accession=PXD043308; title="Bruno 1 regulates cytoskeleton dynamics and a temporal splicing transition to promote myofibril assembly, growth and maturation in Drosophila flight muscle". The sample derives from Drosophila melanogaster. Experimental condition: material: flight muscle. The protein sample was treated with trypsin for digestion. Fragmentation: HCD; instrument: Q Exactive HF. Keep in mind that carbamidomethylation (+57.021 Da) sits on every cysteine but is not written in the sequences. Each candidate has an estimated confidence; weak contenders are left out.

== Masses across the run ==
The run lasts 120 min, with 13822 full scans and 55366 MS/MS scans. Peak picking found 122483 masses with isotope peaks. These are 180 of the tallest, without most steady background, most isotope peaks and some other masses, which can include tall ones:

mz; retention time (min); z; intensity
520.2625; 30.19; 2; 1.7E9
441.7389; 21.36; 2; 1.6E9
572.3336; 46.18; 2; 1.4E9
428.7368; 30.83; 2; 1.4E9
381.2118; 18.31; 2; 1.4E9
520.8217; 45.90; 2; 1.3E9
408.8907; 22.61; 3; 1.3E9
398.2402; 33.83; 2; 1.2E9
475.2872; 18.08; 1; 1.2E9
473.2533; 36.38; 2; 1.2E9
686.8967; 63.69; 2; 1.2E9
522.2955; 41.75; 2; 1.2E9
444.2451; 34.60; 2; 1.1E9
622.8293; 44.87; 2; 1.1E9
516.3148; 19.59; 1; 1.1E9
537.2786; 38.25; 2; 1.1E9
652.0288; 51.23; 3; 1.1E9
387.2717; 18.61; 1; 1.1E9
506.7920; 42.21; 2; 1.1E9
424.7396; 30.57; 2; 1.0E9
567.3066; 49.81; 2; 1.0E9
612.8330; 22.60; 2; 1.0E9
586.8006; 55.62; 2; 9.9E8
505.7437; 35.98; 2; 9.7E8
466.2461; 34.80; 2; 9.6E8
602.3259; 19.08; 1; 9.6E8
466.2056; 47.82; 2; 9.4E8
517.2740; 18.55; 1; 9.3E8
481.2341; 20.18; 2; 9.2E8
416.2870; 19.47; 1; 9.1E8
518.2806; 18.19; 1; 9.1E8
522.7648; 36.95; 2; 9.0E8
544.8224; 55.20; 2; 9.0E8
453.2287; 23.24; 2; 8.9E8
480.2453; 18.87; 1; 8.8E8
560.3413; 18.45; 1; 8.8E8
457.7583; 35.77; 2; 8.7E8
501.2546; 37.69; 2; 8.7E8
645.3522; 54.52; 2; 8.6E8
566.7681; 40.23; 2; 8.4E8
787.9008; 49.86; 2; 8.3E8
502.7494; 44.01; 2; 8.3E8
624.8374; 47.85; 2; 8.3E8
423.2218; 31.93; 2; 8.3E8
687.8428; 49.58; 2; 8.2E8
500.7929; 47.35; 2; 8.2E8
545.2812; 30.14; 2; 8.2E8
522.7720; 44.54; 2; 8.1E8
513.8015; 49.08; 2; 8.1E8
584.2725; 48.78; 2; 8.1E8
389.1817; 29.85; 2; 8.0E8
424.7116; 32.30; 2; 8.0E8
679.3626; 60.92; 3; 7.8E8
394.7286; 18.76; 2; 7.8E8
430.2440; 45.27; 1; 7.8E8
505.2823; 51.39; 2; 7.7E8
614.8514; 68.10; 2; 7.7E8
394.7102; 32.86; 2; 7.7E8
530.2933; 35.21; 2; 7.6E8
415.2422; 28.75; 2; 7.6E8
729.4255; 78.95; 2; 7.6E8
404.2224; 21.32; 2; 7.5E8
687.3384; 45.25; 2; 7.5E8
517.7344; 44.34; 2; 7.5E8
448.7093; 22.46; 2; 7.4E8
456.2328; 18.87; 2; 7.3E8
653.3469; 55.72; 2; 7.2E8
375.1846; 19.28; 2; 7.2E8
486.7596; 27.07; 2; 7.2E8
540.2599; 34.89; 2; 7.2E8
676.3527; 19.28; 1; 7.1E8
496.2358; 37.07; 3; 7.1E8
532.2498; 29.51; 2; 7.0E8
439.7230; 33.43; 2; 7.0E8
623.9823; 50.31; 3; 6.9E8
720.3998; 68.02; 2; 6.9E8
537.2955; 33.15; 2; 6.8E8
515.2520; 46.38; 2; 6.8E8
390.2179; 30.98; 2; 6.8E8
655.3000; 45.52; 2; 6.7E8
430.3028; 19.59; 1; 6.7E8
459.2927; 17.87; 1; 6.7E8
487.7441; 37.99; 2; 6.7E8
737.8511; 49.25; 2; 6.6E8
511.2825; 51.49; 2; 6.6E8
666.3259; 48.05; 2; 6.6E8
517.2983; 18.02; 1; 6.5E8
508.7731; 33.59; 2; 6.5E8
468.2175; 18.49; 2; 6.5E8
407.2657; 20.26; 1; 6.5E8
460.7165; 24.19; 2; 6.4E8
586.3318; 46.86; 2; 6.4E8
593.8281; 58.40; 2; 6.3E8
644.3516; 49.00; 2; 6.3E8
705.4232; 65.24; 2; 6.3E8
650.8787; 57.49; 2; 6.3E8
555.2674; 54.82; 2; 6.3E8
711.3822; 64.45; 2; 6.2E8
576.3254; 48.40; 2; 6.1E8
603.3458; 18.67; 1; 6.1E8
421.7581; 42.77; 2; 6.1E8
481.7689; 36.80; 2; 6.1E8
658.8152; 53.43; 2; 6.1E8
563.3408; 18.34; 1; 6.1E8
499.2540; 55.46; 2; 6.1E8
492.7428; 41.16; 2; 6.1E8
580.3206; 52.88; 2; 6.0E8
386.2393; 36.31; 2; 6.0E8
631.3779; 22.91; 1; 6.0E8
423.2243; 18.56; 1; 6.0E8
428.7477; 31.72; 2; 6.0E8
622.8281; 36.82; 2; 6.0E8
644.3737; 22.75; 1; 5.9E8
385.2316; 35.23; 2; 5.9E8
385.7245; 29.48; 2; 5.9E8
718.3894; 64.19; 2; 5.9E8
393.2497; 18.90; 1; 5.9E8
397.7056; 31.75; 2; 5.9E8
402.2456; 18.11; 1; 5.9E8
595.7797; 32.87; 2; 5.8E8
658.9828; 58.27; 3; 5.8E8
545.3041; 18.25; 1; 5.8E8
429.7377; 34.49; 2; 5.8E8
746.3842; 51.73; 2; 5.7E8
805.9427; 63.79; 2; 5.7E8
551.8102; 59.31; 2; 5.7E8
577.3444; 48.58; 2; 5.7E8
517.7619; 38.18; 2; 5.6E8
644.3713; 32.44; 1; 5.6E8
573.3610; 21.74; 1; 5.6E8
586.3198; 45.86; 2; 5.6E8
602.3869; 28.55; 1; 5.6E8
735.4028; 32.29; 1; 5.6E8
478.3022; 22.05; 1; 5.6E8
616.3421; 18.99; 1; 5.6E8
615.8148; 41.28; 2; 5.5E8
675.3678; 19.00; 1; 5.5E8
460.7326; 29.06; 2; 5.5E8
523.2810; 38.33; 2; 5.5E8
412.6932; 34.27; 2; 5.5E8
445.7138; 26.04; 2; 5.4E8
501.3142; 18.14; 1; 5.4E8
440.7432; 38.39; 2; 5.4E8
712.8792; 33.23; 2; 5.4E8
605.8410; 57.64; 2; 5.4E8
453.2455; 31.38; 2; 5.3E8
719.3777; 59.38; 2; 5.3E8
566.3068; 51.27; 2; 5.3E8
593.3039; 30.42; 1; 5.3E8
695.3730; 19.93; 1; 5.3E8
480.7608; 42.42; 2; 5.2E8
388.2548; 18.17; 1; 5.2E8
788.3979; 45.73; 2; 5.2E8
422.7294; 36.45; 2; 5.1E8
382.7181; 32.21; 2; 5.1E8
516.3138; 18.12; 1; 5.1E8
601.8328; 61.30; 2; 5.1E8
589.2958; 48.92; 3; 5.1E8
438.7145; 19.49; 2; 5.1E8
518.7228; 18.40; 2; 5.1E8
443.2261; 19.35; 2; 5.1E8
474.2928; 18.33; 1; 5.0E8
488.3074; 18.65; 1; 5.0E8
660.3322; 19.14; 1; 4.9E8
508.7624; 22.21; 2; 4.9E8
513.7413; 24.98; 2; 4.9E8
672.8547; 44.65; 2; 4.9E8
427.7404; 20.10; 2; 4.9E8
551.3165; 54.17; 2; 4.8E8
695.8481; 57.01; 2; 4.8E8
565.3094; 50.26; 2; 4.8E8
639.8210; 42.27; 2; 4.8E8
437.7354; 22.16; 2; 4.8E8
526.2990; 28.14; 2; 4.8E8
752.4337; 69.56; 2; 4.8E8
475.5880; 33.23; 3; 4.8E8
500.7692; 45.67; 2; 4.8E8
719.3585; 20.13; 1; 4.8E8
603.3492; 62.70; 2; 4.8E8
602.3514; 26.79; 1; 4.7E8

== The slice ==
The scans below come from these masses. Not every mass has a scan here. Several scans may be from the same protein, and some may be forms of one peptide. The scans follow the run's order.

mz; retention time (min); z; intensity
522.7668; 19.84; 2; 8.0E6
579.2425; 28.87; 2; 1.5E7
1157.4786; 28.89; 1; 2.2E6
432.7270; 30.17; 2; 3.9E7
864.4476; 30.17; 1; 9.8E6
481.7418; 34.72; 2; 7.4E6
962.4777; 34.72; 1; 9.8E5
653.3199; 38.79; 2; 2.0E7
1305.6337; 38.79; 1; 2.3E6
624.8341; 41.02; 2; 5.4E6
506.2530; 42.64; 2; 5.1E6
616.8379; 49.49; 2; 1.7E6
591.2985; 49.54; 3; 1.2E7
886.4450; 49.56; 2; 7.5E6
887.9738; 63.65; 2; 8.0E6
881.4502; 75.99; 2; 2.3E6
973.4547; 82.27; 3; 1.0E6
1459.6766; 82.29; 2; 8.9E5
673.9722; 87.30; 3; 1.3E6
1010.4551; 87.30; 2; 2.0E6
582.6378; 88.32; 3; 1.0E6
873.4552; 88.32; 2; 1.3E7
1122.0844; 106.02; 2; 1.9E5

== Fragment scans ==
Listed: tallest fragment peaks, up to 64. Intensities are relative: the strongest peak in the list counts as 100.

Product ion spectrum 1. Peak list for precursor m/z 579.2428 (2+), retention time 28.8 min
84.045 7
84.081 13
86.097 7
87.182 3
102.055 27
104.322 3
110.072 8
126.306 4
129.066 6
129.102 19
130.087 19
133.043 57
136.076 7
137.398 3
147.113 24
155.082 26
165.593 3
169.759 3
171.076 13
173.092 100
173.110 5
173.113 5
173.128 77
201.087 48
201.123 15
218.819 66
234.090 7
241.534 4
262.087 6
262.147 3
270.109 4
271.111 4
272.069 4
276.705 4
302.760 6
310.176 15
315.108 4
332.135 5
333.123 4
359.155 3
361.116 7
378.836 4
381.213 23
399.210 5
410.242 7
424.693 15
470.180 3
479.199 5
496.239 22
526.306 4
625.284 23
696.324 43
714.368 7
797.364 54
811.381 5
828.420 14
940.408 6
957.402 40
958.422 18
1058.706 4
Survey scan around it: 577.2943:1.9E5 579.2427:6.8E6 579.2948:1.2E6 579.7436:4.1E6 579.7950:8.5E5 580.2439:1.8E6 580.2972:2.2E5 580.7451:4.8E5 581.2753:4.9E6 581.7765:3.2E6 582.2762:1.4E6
Explained peaks:
147.113 y1
310.176 y2
381.213 y3
496.239 y4
625.284 y5
696.324 y6
797.364 y7
957.402 y8
479.199 y8(2+)
201.087 b2
361.116 b3
129.102 y1-18
130.087 y1-17
173.092 a2
333.123 a3
234.090 internal CT-28
262.087 internal CT
84.045 immonium E-18
84.081 immonium K-17
102.055 immonium E
133.043 immonium C(cam)
136.076 immonium Y
Suggested sequence: AECTAEDAYK
Reliability: confident, 99%
Protein: Malic enzyme (Men-b, E1JIZ4)

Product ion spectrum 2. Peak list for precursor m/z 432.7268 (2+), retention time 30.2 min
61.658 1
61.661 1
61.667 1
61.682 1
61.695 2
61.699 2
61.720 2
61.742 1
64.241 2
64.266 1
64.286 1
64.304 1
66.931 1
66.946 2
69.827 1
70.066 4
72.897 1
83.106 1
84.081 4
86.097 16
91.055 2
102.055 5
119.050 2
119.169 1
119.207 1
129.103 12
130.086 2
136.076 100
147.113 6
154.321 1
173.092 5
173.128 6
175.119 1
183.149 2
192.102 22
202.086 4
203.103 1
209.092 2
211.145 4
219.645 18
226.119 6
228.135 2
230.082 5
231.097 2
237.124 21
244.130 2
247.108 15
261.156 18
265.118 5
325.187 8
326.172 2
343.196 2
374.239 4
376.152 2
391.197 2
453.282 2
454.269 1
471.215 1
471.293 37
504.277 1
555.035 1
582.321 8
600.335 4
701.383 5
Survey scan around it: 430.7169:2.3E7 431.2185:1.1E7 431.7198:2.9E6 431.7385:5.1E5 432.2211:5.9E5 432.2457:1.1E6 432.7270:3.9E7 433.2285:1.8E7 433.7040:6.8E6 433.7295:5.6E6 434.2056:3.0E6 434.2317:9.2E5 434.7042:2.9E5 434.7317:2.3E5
Explained peaks:
147.113 y1
261.156 y2
374.239 y3
471.293 y4
600.335 y5
701.383 y6
265.118 b2
129.103 y1-18
130.086 y1-17
244.130 y2-17
453.282 y4-18
454.269 y4-17
582.321 y5-18
247.108 b2-18
376.152 b3-18
237.124 a2
183.149 internal PL-28
203.103 internal TE-28
211.145 internal PL
228.135 internal LN
231.097 internal TE
325.187 internal PLN
70.066 immonium P
84.081 immonium K-17
86.097 immonium L/I
102.055 immonium E
136.076 immonium Y
Suggested sequence: YTEPLNK
Reliability: confident, 99%
Protein: Malic enzyme (Men-b, E1JIZ4)

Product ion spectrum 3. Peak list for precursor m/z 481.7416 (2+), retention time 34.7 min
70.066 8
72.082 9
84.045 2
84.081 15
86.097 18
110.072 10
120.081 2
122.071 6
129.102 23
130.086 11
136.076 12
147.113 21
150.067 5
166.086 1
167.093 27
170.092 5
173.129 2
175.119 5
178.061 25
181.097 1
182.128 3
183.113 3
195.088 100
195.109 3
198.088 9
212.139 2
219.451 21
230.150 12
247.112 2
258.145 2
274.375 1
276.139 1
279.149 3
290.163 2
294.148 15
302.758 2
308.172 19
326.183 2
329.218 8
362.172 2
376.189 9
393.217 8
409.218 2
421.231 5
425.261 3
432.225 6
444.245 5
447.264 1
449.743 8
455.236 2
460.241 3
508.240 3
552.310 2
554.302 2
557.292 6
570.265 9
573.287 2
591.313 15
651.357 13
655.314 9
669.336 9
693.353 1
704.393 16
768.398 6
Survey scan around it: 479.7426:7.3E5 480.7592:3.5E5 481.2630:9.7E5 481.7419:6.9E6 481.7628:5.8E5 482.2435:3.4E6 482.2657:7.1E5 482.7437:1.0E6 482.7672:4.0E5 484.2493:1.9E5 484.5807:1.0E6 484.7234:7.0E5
Explained peaks:
147.113 y1
294.148 y2
393.217 y3
508.240 y4
655.314 y5
768.398 y6
195.088 b2
308.172 b3
455.236 b4
570.265 b5
669.336 b6
129.102 y1-18
130.086 y1-17
230.150 y2-64
276.139 y2-18
329.218 y3-64
376.189 y3-17
444.245 y4-64
591.313 y5-64
704.393 y6-64
290.163 b3-18
167.093 a2
449.743 parent-64(2+)
247.112 internal VM[Oxidation]
362.172 internal FDV
72.082 immonium V
84.081 immonium K-17
86.097 immonium L/I
110.072 immonium H
120.081 immonium F
Suggested sequence: GHIFDVM[Oxidation]K
Reliability: confident, 99%
Protein: Malic enzyme (Men-b, E1JIZ4)

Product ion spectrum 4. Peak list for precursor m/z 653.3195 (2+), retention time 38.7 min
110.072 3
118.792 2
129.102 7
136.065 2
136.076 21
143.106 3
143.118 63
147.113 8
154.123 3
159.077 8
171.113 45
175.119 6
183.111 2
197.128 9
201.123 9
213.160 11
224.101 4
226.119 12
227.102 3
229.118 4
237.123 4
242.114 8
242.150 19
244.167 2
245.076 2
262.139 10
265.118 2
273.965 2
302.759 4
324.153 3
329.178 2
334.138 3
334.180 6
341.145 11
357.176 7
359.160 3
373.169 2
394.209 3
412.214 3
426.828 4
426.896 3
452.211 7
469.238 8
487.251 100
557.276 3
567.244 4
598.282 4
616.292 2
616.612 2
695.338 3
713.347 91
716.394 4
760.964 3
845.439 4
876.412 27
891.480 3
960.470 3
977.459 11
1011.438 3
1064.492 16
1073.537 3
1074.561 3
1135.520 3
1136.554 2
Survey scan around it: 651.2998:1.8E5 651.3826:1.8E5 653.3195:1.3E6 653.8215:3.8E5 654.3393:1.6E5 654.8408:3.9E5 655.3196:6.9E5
Explained peaks:
147.113 y1
262.139 y2
487.251 y4
616.292 y5
713.347 y6
357.176 y6(2+)
876.412 y7
977.459 y8
1064.492 y9
1135.520 y10
171.113 b2
242.150 b3
129.102 y1-18
373.169 y3-17
469.238 y4-18
598.282 y5-18
695.338 y6-18
143.118 a2
159.077 internal AS
226.119 internal PQ
227.102 internal PE
237.123 internal TY-28
265.118 internal TY
324.153 internal PEP
341.145 internal PQD
452.211 internal PEPQ
567.244 internal PEPQD
136.076 immonium Y
Suggested sequence: GLASTYPEPQDK
Reliability: confident, 99%
Protein: Malic enzyme (Men-b, E1JIZ4)

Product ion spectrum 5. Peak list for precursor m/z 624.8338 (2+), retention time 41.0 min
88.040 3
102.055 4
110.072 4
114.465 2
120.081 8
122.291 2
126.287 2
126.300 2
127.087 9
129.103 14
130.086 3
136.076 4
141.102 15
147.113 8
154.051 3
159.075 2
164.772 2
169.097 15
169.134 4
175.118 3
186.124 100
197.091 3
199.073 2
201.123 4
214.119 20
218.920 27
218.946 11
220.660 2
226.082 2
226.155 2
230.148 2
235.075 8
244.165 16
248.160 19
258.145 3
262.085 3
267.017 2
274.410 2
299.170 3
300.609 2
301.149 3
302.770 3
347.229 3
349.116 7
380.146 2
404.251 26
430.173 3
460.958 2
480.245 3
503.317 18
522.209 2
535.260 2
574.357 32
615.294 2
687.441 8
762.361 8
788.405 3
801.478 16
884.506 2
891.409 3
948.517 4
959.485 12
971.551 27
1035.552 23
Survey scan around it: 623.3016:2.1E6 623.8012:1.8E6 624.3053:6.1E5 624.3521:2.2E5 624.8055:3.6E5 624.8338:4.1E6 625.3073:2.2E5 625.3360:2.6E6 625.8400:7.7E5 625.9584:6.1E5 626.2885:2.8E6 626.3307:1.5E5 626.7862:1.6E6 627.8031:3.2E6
Explained peaks:
147.113 y1
248.160 y2
347.229 y3
404.251 y4
503.317 y5
574.357 y6
687.441 y7
801.478 y8
948.517 y9
1035.552 y10
214.119 b2
301.149 b3
129.103 y1-18
130.086 y1-17
230.148 y2-18
971.551 y10-64
197.091 b2-17
430.173 b4-18
186.124 a2
201.123 internal VT
235.075 internal SM[Oxidation]
258.145 internal GVT
262.085 internal M[Oxidation]N
299.170 internal NIA
349.116 internal SM[Oxidation]N
Suggested sequence: NVSM[Oxidation]NIAVGVTK
Reliability: confident, 99%
Protein: Malic enzyme (Men-b, E1JIZ4)

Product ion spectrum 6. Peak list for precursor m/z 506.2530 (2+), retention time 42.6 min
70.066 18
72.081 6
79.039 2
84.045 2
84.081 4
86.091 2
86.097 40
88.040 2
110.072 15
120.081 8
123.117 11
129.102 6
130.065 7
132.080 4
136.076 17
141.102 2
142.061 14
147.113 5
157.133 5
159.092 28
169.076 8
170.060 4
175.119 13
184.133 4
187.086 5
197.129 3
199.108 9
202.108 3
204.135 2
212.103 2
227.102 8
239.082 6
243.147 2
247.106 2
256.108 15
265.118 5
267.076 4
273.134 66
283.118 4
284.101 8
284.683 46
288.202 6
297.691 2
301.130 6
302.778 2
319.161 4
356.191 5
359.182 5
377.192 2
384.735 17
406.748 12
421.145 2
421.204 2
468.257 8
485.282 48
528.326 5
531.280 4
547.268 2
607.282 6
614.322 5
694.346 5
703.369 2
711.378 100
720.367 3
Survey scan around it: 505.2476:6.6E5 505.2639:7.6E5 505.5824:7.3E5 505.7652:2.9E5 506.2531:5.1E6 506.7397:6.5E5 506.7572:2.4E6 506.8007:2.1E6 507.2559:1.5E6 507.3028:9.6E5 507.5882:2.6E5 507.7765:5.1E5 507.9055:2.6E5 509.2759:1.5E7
Explained peaks:
175.119 y1
485.282 y4
243.147 y4(2+)
614.322 y5
711.378 y6
356.191 y6(2+)
301.130 b2
468.257 y4-17
694.346 y6-17
283.118 b2-18
284.101 b2-17
273.134 a2
199.108 internal PE-28
212.103 internal PN
227.102 internal PE
70.066 immonium P
72.081 immonium V
84.045 immonium E-18
159.092 immonium W
Suggested sequence: NWPEPNVR
Reliability: tentative, 60%
Not ruled out: other, tentative, 40%
Protein: Malic enzyme (Men-b, E1JIZ4), if the peptide is right

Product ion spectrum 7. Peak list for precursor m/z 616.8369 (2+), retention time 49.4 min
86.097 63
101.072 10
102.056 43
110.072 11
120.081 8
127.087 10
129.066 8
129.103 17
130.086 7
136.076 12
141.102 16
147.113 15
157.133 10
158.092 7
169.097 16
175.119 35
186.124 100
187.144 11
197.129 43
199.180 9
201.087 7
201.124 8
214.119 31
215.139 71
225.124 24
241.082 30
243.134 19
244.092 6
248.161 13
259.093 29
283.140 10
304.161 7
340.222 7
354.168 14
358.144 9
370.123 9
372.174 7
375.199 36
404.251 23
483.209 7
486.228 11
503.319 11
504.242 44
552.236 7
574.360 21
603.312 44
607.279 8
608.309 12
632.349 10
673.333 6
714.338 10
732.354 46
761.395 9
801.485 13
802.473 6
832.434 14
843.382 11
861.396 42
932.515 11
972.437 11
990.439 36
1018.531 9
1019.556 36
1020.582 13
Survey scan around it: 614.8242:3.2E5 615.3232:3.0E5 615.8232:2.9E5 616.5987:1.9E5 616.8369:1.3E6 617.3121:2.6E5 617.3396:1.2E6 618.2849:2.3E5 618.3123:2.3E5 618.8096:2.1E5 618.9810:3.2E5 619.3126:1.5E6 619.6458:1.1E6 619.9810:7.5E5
Against scan 5, the neutral mass is about 15.99 Da lighter. Recurring here: scan 5's b2, y1, y2, y4, y5, y6 and y8. Shifted by that mass: scan 5's y10 to 1019.556.
Explained peaks:
147.113 y1
248.161 y2
404.251 y4
503.319 y5
574.360 y6
801.485 y8
1019.556 y10
214.119 b2
129.103 y1-18
130.086 y1-17
283.140 b3-18
186.124 a2
86.097 immonium L/I
Suggested sequence: NVSMNIAVGVTK
Reliability: confident, 99%
Protein: Malic enzyme (Men-b, E1JIZ4)

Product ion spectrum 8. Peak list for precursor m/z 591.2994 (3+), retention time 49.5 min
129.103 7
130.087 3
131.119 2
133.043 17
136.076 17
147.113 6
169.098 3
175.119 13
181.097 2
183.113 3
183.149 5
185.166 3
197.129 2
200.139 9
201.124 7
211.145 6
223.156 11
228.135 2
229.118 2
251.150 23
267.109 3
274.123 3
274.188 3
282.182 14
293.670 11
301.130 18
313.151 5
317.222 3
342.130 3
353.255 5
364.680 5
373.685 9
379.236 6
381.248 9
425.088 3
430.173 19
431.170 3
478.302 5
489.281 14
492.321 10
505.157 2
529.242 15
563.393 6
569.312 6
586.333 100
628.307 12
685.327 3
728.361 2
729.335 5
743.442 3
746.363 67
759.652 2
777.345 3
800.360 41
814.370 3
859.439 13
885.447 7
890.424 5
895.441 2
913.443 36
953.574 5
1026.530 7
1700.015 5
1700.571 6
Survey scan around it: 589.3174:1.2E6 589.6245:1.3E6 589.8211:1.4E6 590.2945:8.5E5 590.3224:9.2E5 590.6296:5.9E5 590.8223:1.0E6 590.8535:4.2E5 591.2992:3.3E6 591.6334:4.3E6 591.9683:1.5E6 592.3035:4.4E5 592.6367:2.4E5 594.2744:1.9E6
Explained peaks:
175.119 y1
274.188 y2
489.281 y4
586.333 y5
293.670 y5(2+)
746.363 y6
373.685 y6(2+)
301.130 b2
430.173 b3
529.242 b4
628.307 b5
685.327 b6
800.360 b7
913.443 b8
1026.530 b9
569.312 y5-17
729.335 y6-17
364.680 y6-18(2+)
895.441 b8-18
885.447 a8
200.139 internal QV-28
201.124 internal EV-28
228.135 internal QV
229.118 internal EV
267.109 internal HE
274.123 internal IC
313.151 internal PSQ
133.043 immonium C(cam)
136.076 immonium Y
Suggested sequence: YHEVVGDIICPSQVR
Reliability: confident, 99%
Protein: Malic enzyme (Men-b, E1JIZ4)

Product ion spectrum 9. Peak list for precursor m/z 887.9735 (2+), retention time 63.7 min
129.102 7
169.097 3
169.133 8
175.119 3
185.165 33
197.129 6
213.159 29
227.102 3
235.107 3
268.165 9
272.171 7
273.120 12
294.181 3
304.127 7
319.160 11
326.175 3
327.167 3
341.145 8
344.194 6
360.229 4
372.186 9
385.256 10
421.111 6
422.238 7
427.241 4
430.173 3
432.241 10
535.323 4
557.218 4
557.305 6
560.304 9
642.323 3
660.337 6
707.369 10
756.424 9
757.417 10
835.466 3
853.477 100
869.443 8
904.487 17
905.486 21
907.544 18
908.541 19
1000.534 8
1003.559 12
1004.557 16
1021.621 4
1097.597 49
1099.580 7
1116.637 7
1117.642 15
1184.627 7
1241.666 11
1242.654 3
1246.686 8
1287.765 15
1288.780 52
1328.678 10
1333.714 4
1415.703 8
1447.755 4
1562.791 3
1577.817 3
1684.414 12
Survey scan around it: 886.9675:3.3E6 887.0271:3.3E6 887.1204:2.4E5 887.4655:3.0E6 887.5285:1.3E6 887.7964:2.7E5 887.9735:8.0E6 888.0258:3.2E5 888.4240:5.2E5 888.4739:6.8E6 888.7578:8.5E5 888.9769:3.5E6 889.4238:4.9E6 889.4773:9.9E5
Explained peaks:
319.160 y3
432.241 y4
560.304 y5
756.424 y7
853.477 y8
427.241 y8(2+)
1000.534 y9
1097.597 y10
1184.627 y11
1241.666 y12
1328.678 y13
1415.703 y14
1562.791 y15
213.159 b2
360.229 b3
129.102 y1-18
835.466 y8-18
660.337 b7-18
185.165 a2
235.107 internal FS
294.181 internal PPV
422.238 internal PPVQ
535.323 internal PPVQI
Suggested sequence: VIFSSGSPFPPVQIGDK
Reliability: confident, 99%
Protein: Malic enzyme (Men-b, E1JIZ4)
Another precursor seems to contribute: VPENSELVFTVGDIPR/2 at m/z 886.46, with y1 175.119, b2 197.129, y2 272.171, y3 385.256, y5 557.305, y7 757.417, y8 904.487, y9 1003.559, y10 1116.637

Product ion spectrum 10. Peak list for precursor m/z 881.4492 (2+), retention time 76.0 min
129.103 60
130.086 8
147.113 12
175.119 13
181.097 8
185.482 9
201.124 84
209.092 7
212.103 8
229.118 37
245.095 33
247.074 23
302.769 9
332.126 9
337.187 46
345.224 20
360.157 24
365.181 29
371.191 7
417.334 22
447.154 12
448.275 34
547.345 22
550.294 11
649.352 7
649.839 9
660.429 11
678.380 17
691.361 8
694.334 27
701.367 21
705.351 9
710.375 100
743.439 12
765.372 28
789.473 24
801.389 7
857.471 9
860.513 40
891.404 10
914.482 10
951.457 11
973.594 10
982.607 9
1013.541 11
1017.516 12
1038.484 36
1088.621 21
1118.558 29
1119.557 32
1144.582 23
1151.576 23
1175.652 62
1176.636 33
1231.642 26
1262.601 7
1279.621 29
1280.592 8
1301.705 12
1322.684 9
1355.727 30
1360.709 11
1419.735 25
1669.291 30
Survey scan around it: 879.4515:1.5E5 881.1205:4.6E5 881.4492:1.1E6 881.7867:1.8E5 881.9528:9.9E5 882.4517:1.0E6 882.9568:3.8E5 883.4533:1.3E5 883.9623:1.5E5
Explained peaks:
147.113 y1
448.275 y4
547.345 y5
660.429 y6
789.473 y7
860.513 y8
973.594 y9
1088.621 y10
1175.652 y11
1322.684 y12
1419.735 y13
710.375 y13(2+)
229.118 b2
129.103 y1-18
130.086 y1-17
678.380 y13-64(2+)
701.367 y13-18(2+)
201.124 a2
332.126 internal PM[Oxidation]S
447.154 internal PM[Oxidation]SD
Suggested sequence: DINPM[Oxidation]SDLAEIVSTIK
Reliability: confident, 99%
Protein: Malic enzyme (Men-b, E1JIZ4)

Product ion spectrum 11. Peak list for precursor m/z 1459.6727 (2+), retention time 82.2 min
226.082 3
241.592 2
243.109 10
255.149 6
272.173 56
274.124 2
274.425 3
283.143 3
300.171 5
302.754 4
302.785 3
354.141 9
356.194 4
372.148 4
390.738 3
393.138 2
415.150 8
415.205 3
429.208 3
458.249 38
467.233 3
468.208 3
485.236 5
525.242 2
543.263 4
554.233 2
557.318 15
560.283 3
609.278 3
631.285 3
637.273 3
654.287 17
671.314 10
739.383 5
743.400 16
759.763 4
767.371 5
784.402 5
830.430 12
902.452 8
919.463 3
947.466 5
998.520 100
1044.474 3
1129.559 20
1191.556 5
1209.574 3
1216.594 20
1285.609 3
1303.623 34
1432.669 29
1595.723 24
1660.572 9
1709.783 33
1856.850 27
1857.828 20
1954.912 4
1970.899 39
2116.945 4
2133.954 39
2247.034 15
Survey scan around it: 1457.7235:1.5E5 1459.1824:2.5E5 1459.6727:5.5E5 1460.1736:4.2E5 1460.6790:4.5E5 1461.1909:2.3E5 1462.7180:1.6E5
Explained peaks:
272.173 y2
458.249 y3
557.318 y4
743.400 y5
830.430 y6
998.520 y8
1129.559 y9
1216.594 y10
1303.623 y11
1432.669 y12
1595.723 y13
1709.783 y14
1856.850 y15
1970.899 y16
2133.954 y17
2247.034 y18
300.171 b2
429.208 b3
543.263 b4
671.314 b5
784.402 b6
947.466 b7
255.149 y2-17
1285.609 y11-18
2116.945 y17-17
525.242 b4-18
654.287 b5-17
767.371 b6-17
1044.474 b8-17
1191.556 b9-17
919.463 a7
243.109 internal NQ
356.194 internal NQL
485.236 internal LENQ
Suggested sequence: WLENQLYNFNYESSMPASWVWPR as its M+1 isotope
Reliability: confident, 99%
Protein: Malic enzyme (Men-b, E1JIZ4)

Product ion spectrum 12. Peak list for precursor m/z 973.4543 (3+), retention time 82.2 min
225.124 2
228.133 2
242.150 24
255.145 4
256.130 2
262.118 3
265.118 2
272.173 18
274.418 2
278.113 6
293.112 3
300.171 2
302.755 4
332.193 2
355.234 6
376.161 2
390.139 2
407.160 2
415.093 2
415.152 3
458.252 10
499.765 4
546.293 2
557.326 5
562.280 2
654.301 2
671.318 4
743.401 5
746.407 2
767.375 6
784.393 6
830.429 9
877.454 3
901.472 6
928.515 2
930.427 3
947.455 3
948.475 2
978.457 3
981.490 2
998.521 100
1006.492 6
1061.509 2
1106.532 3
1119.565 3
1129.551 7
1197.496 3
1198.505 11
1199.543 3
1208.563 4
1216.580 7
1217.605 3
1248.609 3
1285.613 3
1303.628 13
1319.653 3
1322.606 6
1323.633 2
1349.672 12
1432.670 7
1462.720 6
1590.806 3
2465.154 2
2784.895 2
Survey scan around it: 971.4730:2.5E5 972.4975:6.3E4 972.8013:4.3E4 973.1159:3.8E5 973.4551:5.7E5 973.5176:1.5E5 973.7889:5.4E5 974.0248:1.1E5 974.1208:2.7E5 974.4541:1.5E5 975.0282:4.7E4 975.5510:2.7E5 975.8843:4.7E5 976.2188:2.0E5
Explained peaks:
272.173 y2
458.252 y3
557.326 y4
743.401 y5
830.429 y6
901.472 y7
998.521 y8
499.765 y8(2+)
1129.551 y9
1216.580 y10
1303.628 y11
1432.670 y12
300.171 b2
671.318 b5
784.393 b6
947.455 b7
1061.509 b8
1208.563 b9
1322.606 b10
255.145 y2-17
981.490 y8-17
1285.613 y11-18
654.301 b5-17
767.375 b6-17
930.427 b7-17
242.150 internal QL
256.130 internal PAS
262.118 internal NF
265.118 internal YE-28
278.113 internal YN
293.112 internal YE
376.161 internal NFN
407.160 internal NYE
Suggested sequence: WLENQLYNFNYESSMPASWVWPR as its M+1 isotope
Reliability: confident, 98%
Protein: Malic enzyme (Men-b, E1JIZ4)

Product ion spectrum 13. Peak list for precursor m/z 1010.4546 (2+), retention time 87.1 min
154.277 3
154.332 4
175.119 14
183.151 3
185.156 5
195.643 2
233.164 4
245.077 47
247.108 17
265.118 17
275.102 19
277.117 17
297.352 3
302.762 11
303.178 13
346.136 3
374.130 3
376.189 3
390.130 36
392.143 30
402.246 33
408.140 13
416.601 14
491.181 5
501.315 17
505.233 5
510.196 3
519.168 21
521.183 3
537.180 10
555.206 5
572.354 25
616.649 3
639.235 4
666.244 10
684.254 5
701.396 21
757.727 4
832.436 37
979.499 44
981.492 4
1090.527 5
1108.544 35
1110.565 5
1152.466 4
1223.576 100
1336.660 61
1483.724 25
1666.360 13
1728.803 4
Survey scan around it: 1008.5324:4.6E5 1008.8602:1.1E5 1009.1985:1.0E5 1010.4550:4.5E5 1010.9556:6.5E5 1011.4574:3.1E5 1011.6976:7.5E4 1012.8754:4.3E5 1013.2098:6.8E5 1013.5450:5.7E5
Explained peaks:
175.119 y1
303.178 y2
402.246 y3
501.315 y4
572.354 y5
701.396 y6
832.436 y7
979.499 y8
1108.544 y9
1223.576 y10
1336.660 y11
1483.724 y12
408.140 b3
537.180 b4
684.254 b5
1090.527 y9-18
275.102 b2-18
390.130 b3-18
519.168 b4-18
666.244 b5-18
265.118 a2
245.077 internal DE
277.117 internal EF
376.189 internal FID
392.143 internal DEF
505.233 internal DEFI
555.206 internal YDEF
Suggested sequence: EYDEFIDEFMEAVVQR
Reliability: confident, 99%
Protein: Malic enzyme (Men-b, E1JIZ4)

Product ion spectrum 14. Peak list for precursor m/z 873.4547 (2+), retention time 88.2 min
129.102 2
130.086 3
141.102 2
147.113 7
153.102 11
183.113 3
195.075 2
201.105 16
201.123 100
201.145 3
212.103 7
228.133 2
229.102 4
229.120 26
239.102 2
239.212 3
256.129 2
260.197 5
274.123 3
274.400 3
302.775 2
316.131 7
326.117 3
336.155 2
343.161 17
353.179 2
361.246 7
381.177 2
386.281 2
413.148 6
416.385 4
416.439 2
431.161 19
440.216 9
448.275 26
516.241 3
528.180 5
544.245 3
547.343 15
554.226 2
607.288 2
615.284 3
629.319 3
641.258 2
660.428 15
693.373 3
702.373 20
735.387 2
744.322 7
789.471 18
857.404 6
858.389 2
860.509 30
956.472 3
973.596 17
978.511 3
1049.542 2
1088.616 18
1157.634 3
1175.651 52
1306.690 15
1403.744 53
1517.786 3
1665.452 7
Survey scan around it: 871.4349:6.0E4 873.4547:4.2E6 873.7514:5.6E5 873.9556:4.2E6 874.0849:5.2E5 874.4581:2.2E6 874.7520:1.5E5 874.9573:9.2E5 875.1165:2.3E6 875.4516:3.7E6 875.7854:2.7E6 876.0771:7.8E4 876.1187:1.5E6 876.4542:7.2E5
Compared with scan 10, this peptide measures about 15.99 Da lighter. The peaks in common include that scan's y4, y5, y6, y7, y8, y9, y10 and y11. Shifted by that mass, divided by the ion's charge: scan 10's y12 to 1306.690, y13 to 1403.744, y13(2+) to 702.373.
Explained peaks:
147.113 y1
260.197 y2
361.246 y3
448.275 y4
547.343 y5
660.428 y6
789.471 y7
860.509 y8
973.596 y9
1088.616 y10
1175.651 y11
1306.690 y12
1403.744 y13
702.373 y13(2+)
1517.786 y14
229.120 b2
343.161 b3
440.216 b4
129.102 y1-18
130.086 y1-17
1157.634 y11-18
693.373 y13-18(2+)
554.226 b5-17
641.258 b6-17
201.123 a2
201.105 internal PM-28
212.103 internal NP
228.133 internal IN
229.102 internal PM
316.131 internal PMS
431.161 internal PMSD
544.245 internal PMSDL
615.284 internal PMSDLA
Suggested sequence: DINPMSDLAEIVSTIK
Reliability: confident, 99%
Protein: Malic enzyme (Men-b, E1JIZ4)

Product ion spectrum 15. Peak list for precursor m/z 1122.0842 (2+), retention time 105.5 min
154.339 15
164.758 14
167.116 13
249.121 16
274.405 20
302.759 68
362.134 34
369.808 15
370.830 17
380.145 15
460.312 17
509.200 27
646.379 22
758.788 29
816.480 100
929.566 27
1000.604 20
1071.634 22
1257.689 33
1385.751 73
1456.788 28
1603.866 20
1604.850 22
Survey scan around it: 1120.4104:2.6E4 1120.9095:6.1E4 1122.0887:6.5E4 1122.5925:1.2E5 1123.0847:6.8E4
Explained peaks:
460.312 y4
646.379 y6
816.480 y8
929.566 y9
1000.604 y10
1071.634 y11
1257.689 y13
1385.751 y15
1456.788 y16
1603.866 y17
380.145 b3
362.134 b3-18
509.200 b4-18
249.121 internal TF
Suggested sequence: DYTFLFAGAGEAAIGIADLTVK
Reliability: confident, 99%
Protein: Malic enzyme (Men-b, E1JIZ4)

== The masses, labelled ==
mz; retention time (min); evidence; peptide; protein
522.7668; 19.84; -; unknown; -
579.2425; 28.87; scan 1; AECTAEDAYK; Men-b
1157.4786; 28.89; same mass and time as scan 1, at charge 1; AECTAEDAYK; Men-b
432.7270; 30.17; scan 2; YTEPLNK; Men-b
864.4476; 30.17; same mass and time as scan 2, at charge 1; YTEPLNK; Men-b
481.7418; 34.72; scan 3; GHIFDVM[Oxidation]K; Men-b
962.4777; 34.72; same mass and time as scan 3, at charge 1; GHIFDVM[Oxidation]K; Men-b
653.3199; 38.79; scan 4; GLASTYPEPQDK; Men-b
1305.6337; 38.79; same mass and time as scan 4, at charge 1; GLASTYPEPQDK; Men-b
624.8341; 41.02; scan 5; NVSM[Oxidation]NIAVGVTK; Men-b
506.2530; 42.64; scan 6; NWPEPNVR (uncertain); Men-b, if the peptide is right
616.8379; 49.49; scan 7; NVSMNIAVGVTK; Men-b
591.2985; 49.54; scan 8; YHEVVGDIICPSQVR; Men-b
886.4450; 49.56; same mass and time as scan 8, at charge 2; YHEVVGDIICPSQVR; Men-b
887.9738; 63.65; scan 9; VIFSSGSPFPPVQIGDK; Men-b
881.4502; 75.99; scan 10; DINPM[Oxidation]SDLAEIVSTIK; Men-b
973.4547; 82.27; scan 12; WLENQLYNFNYESSMPASWVWPR as its M+1 isotope; Men-b
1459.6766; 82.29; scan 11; WLENQLYNFNYESSMPASWVWPR as its M+1 isotope; Men-b
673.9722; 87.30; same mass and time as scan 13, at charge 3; EYDEFIDEFMEAVVQR; Men-b
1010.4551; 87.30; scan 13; EYDEFIDEFMEAVVQR; Men-b
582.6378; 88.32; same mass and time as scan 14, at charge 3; DINPMSDLAEIVSTIK; Men-b
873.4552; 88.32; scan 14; DINPMSDLAEIVSTIK; Men-b
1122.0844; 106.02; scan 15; DYTFLFAGAGEAAIGIADLTVK; Men-b

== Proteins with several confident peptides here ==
- Scans 1, 2, 3, 4, 5, 7, 8, 9, 10, 11, 12, 13, 14 and 15: 11 peptides of Malic enzyme (Men-b, E1JIZ4). These scans cover residues 38-52, 103-109, 169-176, 258-273, 332-353, 397-412, 453-462, 468-484, 547-558, 564-575 and 578-600 of its 624 residues. Scan 6 may belong here too.